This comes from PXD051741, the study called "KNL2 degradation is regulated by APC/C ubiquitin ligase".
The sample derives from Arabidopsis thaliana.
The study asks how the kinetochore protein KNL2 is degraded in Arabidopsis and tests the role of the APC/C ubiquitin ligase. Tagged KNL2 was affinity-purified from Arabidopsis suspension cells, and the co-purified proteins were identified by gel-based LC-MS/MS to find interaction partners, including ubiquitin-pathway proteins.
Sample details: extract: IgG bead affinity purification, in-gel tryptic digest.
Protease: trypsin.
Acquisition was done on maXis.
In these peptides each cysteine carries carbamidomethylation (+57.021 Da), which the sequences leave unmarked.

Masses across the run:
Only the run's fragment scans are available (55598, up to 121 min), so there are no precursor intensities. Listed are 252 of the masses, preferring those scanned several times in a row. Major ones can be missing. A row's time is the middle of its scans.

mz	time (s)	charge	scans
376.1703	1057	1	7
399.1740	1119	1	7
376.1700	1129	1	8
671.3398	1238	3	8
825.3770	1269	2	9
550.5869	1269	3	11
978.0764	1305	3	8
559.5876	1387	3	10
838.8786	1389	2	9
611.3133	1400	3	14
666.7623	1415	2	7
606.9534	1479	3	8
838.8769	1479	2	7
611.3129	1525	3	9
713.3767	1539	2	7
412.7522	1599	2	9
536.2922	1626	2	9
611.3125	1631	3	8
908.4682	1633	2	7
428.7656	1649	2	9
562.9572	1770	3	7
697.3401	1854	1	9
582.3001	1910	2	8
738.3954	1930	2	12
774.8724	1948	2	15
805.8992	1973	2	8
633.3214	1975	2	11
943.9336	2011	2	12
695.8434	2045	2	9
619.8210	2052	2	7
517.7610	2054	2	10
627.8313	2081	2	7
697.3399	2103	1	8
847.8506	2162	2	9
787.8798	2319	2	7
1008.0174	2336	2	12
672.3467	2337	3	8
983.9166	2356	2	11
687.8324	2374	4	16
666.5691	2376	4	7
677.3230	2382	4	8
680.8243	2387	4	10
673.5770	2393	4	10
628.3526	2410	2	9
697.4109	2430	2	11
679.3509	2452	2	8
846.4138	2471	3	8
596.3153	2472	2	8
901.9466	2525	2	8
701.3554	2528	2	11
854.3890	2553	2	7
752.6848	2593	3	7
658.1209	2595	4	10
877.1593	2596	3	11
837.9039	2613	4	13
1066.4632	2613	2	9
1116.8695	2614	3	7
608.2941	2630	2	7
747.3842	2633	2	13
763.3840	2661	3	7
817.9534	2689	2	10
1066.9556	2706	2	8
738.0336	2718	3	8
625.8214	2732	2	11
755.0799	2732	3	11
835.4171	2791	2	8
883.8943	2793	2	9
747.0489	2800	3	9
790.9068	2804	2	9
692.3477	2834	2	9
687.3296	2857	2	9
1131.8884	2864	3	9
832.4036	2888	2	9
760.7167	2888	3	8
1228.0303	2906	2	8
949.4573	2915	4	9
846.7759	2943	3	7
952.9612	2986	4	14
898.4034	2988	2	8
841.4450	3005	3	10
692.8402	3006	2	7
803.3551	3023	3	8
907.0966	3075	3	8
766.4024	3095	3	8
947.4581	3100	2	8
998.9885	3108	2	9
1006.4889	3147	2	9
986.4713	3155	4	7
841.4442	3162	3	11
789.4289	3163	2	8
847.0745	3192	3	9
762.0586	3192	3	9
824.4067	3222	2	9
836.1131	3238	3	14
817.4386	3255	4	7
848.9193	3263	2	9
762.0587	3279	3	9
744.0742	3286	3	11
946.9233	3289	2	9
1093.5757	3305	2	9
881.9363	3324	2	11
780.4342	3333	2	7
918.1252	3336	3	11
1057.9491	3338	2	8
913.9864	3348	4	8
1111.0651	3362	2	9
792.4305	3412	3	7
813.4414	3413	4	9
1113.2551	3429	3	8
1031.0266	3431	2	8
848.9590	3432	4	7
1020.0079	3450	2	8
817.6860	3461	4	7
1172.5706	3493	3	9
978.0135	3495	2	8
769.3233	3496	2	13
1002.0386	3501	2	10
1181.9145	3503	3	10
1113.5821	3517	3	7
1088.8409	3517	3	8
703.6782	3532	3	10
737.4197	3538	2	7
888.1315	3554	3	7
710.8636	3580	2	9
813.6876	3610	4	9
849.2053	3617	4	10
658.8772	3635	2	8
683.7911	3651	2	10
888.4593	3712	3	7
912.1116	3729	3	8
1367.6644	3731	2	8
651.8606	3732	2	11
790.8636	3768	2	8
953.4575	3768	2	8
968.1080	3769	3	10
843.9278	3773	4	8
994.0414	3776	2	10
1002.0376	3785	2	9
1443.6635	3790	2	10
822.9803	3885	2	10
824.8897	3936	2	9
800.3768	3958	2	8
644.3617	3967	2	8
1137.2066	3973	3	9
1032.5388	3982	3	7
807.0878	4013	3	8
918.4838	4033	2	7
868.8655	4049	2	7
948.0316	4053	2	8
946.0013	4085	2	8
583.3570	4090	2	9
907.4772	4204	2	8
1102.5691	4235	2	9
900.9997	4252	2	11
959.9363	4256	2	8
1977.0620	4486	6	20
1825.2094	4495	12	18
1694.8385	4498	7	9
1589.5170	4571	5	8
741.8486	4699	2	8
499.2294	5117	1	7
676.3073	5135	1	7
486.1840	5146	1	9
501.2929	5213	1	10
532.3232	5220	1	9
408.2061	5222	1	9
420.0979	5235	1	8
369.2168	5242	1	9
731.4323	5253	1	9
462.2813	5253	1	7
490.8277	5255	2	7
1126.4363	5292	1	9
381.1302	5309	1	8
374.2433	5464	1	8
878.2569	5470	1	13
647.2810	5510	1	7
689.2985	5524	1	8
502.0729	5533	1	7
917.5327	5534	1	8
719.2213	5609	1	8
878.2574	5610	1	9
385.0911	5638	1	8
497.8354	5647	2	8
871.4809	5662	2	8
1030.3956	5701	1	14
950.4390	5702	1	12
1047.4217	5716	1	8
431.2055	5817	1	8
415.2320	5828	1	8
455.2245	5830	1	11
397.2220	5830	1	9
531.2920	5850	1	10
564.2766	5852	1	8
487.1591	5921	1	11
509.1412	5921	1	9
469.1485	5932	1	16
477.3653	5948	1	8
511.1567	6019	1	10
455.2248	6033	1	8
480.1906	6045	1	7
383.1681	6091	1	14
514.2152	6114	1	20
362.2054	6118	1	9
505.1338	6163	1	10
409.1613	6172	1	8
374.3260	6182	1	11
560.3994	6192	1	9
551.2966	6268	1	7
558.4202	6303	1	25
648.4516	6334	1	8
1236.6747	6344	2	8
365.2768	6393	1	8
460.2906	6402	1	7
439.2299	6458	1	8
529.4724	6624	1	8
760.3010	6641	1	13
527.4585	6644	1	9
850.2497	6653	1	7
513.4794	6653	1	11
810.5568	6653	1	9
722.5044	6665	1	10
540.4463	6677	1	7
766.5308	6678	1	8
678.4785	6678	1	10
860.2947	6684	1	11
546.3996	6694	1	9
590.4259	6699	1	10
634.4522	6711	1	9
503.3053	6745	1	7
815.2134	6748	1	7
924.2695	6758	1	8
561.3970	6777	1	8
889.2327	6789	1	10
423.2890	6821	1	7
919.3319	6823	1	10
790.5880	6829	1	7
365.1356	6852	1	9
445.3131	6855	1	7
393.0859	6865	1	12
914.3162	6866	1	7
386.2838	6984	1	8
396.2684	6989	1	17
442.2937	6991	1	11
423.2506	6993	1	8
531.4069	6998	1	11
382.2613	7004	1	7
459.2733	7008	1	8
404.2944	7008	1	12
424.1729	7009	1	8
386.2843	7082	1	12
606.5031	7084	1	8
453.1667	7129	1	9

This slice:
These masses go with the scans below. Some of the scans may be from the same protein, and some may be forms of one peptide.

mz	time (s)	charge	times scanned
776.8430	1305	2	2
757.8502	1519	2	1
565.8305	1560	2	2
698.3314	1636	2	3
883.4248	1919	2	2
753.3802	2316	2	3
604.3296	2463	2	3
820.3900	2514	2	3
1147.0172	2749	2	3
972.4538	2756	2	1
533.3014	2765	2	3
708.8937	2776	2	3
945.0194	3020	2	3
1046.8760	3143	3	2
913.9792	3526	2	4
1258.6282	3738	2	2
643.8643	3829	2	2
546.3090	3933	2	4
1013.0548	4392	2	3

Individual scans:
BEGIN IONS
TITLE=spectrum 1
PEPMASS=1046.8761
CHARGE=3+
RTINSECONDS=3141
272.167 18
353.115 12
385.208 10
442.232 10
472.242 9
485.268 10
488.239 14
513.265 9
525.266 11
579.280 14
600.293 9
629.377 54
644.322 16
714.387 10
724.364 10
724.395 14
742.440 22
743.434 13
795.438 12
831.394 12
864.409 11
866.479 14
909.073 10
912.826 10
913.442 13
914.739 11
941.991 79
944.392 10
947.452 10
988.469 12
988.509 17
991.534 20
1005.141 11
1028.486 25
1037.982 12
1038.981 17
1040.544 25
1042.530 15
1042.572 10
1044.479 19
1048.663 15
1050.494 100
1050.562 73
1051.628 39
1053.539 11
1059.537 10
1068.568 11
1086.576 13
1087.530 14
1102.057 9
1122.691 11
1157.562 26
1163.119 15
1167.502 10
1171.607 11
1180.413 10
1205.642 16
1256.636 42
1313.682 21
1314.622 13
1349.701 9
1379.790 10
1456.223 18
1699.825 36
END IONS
Putative IDs:
1. LDNVASESEVIVPGIDKEAIADNSQAAAALK - 90%
Identified fragments: y10 (988.509) | y11 (1059.537) | y19(2+) (941.991) | y20(2+) (991.534) | y24(2+) (1205.642) | y26(2+) (1313.682) | b4 (442.232) | b5 (513.265) | b6 (600.293) | b10 (1044.479) | b11 (1157.562) | b12 (1256.636) | b20(2+) (1040.544) | y11-NH3 (1042.530) | a5 (485.268) | internal EAIA (385.208)

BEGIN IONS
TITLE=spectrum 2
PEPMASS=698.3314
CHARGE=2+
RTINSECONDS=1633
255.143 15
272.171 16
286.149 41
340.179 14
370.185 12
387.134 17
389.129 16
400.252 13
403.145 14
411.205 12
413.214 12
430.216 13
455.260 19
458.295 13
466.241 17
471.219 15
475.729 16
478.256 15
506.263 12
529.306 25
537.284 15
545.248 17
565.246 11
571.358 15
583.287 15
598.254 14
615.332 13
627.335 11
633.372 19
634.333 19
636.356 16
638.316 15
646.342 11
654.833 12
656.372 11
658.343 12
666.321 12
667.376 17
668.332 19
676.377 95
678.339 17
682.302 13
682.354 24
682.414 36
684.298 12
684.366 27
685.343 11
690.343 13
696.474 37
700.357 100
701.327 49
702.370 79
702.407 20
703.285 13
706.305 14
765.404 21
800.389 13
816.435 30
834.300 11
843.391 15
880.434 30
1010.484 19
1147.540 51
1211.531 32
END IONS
Putative IDs:
1. AISDEGM[Oxidation]PIYQR - 55%
Identified fragments: y3 (466.241) | y5 (676.377) | y7 (880.434) | y10 (1211.531) | y2-NH3 (286.149) | y7-CH4SO (816.435) | y10-CH4SO (1147.540)

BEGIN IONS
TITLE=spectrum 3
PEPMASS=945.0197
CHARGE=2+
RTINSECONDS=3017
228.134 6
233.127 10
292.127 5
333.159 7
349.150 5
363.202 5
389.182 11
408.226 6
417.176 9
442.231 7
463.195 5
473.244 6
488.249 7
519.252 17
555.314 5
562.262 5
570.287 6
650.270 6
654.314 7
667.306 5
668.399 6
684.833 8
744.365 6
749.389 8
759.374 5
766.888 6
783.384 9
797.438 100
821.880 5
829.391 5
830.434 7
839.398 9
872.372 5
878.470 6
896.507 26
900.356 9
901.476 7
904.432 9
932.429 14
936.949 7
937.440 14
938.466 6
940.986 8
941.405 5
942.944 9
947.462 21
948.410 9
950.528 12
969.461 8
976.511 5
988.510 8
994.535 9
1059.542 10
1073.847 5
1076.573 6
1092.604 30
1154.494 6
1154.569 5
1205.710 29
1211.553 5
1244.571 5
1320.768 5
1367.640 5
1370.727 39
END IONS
Putative IDs:
1. LNVDQNPLVVPPEEVVK - 90%
Identified fragments: y7 (797.438) | y8 (896.507) | y11 (1205.710) | b2 (228.134) | b4 (442.231) | b5 (570.287) | b10 (1092.604) | b6-NH3 (667.306) | b9-NH3 (976.511)

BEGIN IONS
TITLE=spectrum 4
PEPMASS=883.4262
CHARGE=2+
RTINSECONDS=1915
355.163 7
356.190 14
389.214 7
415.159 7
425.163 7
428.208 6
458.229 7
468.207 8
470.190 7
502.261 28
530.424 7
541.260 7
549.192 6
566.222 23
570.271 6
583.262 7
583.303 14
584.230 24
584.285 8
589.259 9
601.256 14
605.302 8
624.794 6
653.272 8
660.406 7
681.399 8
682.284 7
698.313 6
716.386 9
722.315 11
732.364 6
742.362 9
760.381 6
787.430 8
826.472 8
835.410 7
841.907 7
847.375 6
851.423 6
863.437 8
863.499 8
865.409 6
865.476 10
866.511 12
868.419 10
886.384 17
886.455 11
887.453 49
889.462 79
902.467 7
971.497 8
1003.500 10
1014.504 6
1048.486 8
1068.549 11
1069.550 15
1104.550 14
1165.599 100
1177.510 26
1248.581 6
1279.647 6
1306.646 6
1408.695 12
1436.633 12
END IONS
Putative IDs:
1. GESVNNPPPAAAWSSGPK - 90%
Identified fragments: y7 (732.364) | y10 (971.497) | y11 (1068.549) | y12 (1165.599) | y12(2+) (583.303) | y13 (1279.647) | b6 (601.256) | b7 (698.313) | y5-NH3 (458.229) | b4-H2O (355.163) | b5-NH3 (470.190) | b6-NH3 (584.230) | internal PAAAWS (584.285)

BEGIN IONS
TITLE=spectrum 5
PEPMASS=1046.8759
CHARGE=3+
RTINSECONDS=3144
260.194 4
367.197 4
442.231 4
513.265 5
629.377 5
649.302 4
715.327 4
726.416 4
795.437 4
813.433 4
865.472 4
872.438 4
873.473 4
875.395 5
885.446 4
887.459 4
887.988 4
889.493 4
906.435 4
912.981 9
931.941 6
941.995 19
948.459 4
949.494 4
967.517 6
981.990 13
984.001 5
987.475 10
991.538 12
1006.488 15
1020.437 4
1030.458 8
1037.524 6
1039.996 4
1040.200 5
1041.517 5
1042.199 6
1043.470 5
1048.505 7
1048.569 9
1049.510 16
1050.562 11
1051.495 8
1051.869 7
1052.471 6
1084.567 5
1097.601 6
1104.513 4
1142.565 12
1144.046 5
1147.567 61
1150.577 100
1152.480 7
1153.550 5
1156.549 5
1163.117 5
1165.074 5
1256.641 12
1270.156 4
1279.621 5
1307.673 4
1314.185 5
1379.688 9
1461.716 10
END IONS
The same precursor as scan 1 and at about the same time. The peaks in common include scan 1's b4, b5, b12, y19(2+) and y20(2+).
Putative IDs:
1. LDNVASESEVIVPGIDKEAIADNSQAAAALK - 90%
Identified fragments: y2 (260.194) | y9 (873.473) | y19(2+) (941.995) | y20(2+) (991.538) | y22(2+) (1097.601) | y25(2+) (1270.156) | b4 (442.231) | b5 (513.265) | b12 (1256.641) | b19(2+) (984.001) | y11-H2O (1041.517)

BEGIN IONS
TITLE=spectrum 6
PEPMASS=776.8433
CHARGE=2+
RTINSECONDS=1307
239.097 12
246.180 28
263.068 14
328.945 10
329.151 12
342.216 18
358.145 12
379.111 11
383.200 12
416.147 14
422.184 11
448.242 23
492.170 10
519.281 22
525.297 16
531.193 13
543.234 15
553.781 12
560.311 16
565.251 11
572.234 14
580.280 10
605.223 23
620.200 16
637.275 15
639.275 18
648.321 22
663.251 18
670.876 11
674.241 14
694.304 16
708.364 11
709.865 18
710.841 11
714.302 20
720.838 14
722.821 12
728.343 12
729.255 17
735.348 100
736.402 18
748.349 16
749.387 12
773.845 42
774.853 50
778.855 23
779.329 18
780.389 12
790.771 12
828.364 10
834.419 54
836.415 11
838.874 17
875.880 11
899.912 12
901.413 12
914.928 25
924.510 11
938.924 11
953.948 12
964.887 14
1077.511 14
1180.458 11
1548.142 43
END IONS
Putative IDs:
1. VNDM[Oxidation]DQVSEASDVK - 99%
Identified fragments: y2 (246.180) | y4 (448.242) | y5 (519.281) | y6 (648.321) | y7 (735.348) | y8 (834.419) | y10 (1077.511) | b3 (329.151)

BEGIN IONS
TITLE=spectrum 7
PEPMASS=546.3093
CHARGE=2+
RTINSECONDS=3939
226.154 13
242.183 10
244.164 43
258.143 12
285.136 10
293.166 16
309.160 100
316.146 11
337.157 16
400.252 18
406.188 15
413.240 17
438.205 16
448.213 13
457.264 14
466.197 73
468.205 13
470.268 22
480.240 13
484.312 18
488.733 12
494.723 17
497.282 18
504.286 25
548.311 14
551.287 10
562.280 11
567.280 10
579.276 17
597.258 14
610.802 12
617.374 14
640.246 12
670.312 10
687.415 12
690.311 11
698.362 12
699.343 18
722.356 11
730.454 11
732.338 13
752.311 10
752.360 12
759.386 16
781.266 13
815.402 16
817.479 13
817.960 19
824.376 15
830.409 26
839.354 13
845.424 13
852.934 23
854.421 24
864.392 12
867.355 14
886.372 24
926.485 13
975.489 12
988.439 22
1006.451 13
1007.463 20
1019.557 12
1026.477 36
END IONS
Putative IDs:
1. [Delta:H(2)C(2)]-FYEILGVPK - 90%
Identified fragments: y2 (244.164) | y4 (400.252) | b2 (337.157) | b3 (466.197) | b4 (579.276) | y2-H2O (226.154) | a2 (309.160) | a3 (438.205) | a4 (551.287) | internal EILG (413.240)

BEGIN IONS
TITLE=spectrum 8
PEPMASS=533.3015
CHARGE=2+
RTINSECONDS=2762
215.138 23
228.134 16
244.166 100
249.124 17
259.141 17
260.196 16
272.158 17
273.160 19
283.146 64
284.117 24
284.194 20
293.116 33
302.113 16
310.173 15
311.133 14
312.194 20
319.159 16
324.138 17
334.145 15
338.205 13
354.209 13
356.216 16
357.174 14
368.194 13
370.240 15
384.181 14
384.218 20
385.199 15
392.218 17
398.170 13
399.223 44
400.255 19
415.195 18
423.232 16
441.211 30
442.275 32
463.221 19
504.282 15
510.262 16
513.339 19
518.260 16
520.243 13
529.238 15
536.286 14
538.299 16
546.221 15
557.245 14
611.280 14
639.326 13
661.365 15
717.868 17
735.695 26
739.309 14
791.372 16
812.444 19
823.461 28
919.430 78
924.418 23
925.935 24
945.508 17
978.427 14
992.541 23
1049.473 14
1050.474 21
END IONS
Against scan 7, the neutral mass is about 26.02 Da lighter. The peaks in common include that scan's y2 and y4. Moved by the same mass: scan 7's b2 to 311.133.
Putative IDs:
1. FYEILGVPK - 98%
Identified fragments: y2 (244.166) | y4 (400.255) | y5 (513.339) | b2 (311.133) | a2 (283.146)

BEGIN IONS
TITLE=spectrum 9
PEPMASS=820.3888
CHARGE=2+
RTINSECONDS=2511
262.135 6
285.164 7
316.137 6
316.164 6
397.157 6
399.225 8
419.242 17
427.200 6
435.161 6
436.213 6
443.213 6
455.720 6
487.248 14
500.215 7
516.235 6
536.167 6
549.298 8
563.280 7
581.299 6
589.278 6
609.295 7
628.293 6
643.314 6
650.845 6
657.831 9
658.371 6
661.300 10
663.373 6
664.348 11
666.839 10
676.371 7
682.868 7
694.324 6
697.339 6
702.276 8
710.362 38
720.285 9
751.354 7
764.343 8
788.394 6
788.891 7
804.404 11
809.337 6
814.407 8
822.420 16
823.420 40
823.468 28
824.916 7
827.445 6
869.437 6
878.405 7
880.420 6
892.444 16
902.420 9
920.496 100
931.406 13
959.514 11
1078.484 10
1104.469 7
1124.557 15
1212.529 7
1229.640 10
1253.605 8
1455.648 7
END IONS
Putative IDs:
1. AISDEGM[Oxidation]PIYQRPF - 75%
Identified fragments: y3 (419.242) | y5 (710.362) | y7 (920.496) | y9 (1124.557) | y10 (1253.605) | y12 (1455.648) | b5 (516.235) | b7 (720.285) | b7-H2O (702.276) | p-CH4SO(2+) (788.394) | internal PIYQR (658.371) | p-CH4SO(2+) iso1 (788.891)

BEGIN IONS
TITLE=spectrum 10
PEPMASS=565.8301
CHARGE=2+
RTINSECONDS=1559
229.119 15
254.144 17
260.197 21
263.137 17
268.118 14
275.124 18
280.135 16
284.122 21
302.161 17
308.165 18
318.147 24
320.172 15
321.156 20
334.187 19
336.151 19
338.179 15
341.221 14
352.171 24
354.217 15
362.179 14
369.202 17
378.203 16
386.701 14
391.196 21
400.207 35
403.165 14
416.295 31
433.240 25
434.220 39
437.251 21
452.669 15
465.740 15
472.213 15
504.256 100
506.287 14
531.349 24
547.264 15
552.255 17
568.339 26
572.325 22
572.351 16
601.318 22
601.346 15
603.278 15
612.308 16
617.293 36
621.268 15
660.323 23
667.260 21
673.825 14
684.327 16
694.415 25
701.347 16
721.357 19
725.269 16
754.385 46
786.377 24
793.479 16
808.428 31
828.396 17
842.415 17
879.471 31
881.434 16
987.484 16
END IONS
Putative IDs:
1. LSHVYTAVLK - 90%
Identified fragments: y2 (260.197) | y5 (531.349) | y6 (694.415) | y7 (793.479) | b3 (338.179) | b4 (437.251) | b7(2+) (386.701) | b3-H2O (320.172) | b7-H2O (754.385)

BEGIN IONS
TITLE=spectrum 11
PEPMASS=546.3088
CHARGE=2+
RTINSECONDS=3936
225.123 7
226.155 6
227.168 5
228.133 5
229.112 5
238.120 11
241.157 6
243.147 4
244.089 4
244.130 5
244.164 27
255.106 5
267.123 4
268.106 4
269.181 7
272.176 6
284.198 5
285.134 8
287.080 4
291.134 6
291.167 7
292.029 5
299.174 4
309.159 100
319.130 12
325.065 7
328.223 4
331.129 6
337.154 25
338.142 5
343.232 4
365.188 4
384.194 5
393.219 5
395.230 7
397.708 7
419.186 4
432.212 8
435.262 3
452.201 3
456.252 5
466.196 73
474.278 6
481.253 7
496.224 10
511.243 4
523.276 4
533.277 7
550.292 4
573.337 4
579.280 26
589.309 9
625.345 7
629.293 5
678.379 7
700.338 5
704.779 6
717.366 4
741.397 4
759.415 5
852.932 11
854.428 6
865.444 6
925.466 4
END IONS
Same precursor as scan 7 and at about the same time. The peaks in common include scan 7's b2, b3, b4 and y2.
Putative IDs:
1. [Delta:H(2)C(2)]-FYEILGVPK - 90%
Identified fragments: y2 (244.164) | y3 (343.232) | b2 (337.154) | b3 (466.196) | b4 (579.280) | y2-H2O (226.155) | a2 (309.159) | internal ILG (284.198)

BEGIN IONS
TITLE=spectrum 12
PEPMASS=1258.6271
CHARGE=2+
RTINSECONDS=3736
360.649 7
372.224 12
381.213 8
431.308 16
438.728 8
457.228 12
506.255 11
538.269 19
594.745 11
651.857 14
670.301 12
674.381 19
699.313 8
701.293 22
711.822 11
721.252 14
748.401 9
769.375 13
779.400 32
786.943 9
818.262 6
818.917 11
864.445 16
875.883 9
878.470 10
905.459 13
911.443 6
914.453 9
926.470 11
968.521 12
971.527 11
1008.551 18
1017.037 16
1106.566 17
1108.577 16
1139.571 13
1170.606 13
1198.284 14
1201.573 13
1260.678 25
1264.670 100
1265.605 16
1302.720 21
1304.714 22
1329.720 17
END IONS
Putative IDs:
1. ELDVDEPLNLNEGTVVLQYEAR - 90%
Identified fragments: y4 (538.269) | y6 (779.400) | y7 (878.470) | y11 (1264.670) | b4 (457.228) | b6 (701.293) | b8 (911.443)

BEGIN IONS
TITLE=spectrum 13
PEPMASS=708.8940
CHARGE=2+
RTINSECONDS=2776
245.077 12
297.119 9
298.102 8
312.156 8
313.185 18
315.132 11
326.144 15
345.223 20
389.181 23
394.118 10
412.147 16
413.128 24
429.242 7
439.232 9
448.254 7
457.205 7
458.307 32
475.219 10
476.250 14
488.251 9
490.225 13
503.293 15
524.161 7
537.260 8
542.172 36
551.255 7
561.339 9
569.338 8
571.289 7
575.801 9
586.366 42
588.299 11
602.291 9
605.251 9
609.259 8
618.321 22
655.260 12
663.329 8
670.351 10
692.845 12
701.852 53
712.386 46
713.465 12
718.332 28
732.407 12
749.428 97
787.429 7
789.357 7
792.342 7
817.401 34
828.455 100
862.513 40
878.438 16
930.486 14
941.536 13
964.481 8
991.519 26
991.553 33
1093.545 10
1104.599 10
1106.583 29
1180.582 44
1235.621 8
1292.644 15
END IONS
Putative IDs:
1. LAQYIPLN[Deamidated]GGTLR - 85%
Identified fragments: y5 (503.293) | y6 (618.321) | y8 (828.455) | y9 (941.536) | y10 (1104.599) | b3 (313.185) | b4 (476.250) | y4-NH3 (429.242) | a4 (448.254)

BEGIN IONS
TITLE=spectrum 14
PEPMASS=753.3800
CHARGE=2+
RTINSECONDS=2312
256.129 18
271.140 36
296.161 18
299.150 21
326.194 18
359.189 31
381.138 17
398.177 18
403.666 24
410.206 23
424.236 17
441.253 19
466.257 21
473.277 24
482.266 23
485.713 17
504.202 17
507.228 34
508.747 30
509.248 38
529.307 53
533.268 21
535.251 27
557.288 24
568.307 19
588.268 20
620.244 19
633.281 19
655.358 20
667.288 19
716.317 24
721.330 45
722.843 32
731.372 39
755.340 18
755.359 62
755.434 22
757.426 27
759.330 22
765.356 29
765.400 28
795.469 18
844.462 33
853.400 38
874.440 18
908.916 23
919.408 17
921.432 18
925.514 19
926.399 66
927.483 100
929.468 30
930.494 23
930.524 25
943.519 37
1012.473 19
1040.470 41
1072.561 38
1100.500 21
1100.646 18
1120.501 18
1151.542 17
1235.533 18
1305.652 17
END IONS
Putative IDs:
1. AQAYEVLSDPEKR - 80%
Identified fragments: y4 (529.307) | y6 (731.372) | y8 (943.519) | y9 (1072.561) | b3 (271.140) | y8-H2O (925.514)

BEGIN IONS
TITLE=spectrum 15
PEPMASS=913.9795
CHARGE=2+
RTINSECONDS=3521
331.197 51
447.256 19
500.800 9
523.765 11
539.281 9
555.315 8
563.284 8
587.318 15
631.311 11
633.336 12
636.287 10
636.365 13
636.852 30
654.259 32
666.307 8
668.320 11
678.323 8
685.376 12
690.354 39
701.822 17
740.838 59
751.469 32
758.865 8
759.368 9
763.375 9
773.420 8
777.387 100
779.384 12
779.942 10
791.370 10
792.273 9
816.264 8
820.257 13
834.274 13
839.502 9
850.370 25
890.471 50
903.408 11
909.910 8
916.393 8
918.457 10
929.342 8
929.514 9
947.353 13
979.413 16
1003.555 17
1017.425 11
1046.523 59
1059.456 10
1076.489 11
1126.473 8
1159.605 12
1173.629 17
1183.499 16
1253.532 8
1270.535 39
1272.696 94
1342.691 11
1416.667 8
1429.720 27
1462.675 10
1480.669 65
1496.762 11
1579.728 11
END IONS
Putative IDs:
1. GNLLSAEDFEPPLIPSK - 90%
Identified fragments: y3 (331.197) | y7 (751.469) | y12 (1342.691) | y13 (1429.720) | b10 (1076.489) | b14 (1496.762) | b6-NH3 (539.281) | b7-NH3 (668.320) | b10-NH3 (1059.456)

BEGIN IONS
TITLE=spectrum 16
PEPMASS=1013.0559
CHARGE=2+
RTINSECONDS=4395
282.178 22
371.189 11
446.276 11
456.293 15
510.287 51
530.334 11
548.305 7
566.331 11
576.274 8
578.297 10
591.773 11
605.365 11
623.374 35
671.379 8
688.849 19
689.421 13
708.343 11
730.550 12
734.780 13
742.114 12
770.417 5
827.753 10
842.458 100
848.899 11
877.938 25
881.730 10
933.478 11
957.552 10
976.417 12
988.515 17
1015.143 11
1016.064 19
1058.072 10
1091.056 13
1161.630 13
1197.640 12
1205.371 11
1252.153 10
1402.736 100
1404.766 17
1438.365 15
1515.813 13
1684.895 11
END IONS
Putative IDs:
1. EVLPAIPSGPSLGDFVLWK - 90%
Identified fragments: y3 (446.276) | y13 (1402.736) | y14 (1515.813) | y16(2+) (842.458) | b5 (510.287) | b6 (623.374) | b12 (1161.630) | b6-H2O (605.365) | internal LPA (282.178)

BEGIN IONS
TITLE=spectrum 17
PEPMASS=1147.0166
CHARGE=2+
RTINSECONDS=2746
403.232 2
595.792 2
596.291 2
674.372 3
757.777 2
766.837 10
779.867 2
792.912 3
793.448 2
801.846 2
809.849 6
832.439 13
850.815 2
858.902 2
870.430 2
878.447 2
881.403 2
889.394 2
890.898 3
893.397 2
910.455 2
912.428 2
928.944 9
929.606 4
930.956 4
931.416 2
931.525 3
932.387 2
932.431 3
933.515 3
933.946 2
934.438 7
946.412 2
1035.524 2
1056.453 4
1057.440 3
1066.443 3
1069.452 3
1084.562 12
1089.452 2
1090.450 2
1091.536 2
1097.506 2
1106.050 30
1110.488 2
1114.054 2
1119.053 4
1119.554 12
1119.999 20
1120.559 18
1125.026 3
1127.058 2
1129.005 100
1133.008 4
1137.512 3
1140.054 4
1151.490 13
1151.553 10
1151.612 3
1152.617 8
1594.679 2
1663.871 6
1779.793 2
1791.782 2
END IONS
Putative IDs: unidentified

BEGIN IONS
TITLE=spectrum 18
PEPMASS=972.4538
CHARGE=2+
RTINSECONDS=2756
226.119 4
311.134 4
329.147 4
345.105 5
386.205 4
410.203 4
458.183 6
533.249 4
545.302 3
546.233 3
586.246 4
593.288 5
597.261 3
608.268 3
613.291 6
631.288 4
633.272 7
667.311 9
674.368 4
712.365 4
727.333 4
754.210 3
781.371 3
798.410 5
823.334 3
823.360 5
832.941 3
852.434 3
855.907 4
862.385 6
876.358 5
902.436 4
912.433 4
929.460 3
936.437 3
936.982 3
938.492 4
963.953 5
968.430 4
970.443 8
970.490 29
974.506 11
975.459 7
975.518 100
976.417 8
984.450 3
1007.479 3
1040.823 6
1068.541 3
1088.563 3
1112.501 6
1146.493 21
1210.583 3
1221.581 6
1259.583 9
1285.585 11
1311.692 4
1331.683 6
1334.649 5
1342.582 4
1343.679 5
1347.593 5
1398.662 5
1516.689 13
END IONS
Putative IDs:
1. EQAVWALGNVAGDSPNCR - 90%
Identified fragments: y5 (633.272) | y8 (876.358) | y11 (1146.493) | y12 (1259.583) | y14 (1516.689) | b3 (329.147) | b7 (798.410) | b10 (1068.541) | b14 (1398.662) | b3-H2O (311.134) | b4-H2O (410.203) | b5-NH3 (597.261) | b6-H2O (667.311)

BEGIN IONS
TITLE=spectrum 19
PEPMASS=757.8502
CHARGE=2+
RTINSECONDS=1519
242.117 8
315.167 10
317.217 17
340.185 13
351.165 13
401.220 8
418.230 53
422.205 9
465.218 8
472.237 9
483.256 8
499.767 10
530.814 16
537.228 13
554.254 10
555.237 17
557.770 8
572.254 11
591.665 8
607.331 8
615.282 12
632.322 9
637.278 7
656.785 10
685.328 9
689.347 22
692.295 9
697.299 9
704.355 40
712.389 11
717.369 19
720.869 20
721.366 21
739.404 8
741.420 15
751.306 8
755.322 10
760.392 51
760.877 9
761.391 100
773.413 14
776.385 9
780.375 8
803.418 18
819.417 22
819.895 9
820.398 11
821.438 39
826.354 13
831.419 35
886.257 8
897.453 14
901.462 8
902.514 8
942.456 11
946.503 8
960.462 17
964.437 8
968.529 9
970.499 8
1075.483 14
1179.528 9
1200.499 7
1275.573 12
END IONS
Putative IDs:
1. [Gln->pyro-Glu]-QKAEDEAAGEADGLK - 99%
Identified fragments: y3 (317.217) | y6 (632.322) | y7 (689.347) | y8 (760.392) | y9 (831.419) | y10 (960.462) | y11 (1075.483) | y13 (1275.573) | b5 (555.237) | b7 (755.322) | b8 (826.354) | y10-H2O (942.456) | b4-H2O (422.205) | b5-H2O (537.228)

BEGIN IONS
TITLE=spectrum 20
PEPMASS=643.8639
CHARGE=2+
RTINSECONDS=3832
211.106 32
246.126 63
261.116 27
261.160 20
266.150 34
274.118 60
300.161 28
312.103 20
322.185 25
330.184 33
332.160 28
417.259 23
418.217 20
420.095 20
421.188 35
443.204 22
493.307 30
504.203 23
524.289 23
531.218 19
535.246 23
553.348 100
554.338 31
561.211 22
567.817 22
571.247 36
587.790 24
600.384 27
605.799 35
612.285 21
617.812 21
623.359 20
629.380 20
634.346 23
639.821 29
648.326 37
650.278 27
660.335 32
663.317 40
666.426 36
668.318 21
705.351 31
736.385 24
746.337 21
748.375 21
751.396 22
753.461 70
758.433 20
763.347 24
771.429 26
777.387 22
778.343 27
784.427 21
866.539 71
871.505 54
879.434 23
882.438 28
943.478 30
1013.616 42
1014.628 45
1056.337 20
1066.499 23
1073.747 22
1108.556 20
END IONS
Putative IDs:
1. SWFLSLPPALR - 99%
Identified fragments: y5 (553.348) | y6 (666.426) | y7 (753.461) | y8 (866.539) | y9 (1013.616) | b2 (274.118) | b3 (421.188) | a2 (246.126) | internal PPA (266.150) | y9 iso1 (1014.628)

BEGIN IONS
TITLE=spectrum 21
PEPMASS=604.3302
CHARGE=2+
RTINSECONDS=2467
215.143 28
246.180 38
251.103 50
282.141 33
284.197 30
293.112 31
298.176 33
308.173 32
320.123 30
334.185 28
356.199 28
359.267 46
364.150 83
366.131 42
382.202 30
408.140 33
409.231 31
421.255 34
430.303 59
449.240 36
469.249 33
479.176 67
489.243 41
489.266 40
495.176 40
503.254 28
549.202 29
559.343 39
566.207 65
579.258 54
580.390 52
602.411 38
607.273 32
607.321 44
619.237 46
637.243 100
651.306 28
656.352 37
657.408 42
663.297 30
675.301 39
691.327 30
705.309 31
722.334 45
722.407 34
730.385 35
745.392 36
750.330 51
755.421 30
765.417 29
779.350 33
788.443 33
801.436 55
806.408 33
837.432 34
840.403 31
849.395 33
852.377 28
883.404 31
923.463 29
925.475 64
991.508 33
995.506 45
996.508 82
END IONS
Putative IDs:
1. LVASDYEALVK - 99%
Identified fragments: y2 (246.180) | y3 (359.267) | y4 (430.303) | y5 (559.343) | y6 (722.407) | y7 (837.432) | y9 (995.506) | b3 (284.197) | b8 (849.395) | y9-H2O(2+) (489.243)

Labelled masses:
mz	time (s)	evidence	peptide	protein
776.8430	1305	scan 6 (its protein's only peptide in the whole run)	VNDM[Oxidation]DQVSEASDVK	CBSDUFCH1 (rests on one peptide)
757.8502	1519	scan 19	[Gln->pyro-Glu]-QKAEDEAAGEADGLK	At5g07340
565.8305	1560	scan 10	LSHVYTAVLK	At5g07340
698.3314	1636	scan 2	AISDEGM[Oxidation]PIYQR (uncertain)	ATJ3 (or a close relative), if the peptide is right
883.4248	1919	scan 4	GESVNNPPPAAAWSSGPK	EXA1
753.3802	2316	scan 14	AQAYEVLSDPEKR (uncertain)	ATJ3 (or a close relative), if the peptide is right
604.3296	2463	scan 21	LVASDYEALVK	NUG2
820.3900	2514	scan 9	AISDEGM[Oxidation]PIYQRPF (uncertain)	ATJ3 (or a close relative), if the peptide is right
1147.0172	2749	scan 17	unlabelled	-
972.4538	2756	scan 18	EQAVWALGNVAGDSPNCR	IMPA4
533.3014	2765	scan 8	FYEILGVPK	ATJ3 (or a close relative)
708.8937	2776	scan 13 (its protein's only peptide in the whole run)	LAQYIPLN[Deamidated]GGTLR	QUA3 (rests on one peptide)
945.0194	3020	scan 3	LNVDQNPLVVPPEEVVK	PIRL9
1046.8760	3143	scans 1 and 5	LDNVASESEVIVPGIDKEAIADNSQAAAALK	NUG2
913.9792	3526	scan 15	GNLLSAEDFEPPLIPSK	At5g07340
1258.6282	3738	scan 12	ELDVDEPLNLNEGTVVLQYEAR	At5g07340
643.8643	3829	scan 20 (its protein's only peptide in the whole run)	SWFLSLPPALR	AXR4 (rests on one peptide)
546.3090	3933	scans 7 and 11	[Delta:H(2)C(2)]-FYEILGVPK	ATJ3 (or a close relative)
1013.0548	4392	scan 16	EVLPAIPSGPSLGDFVLWK	EXA1

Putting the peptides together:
- Scans 1, 5 and 21: 2 peptides of Nuclear/nucleolar GTPase 2 (NUG2, Q9C923). These scans cover residues 150-160 and 464-494 of its 576 residues.
- Scans 4 and 16: 2 peptides of Protein ESSENTIAL FOR POTEXVIRUS ACCUMULATION 1 (EXA1, Q9FMM3). These scans cover residues 1386-1422 of its 1714 residues.
- Scans 10, 12, 15 and 19: 4 peptides of Calnexin homolog 2 (At5g07340, Q38798). These scans cover residues 82-103, 181-190, 207-223 and 414-428 of its 532 residues.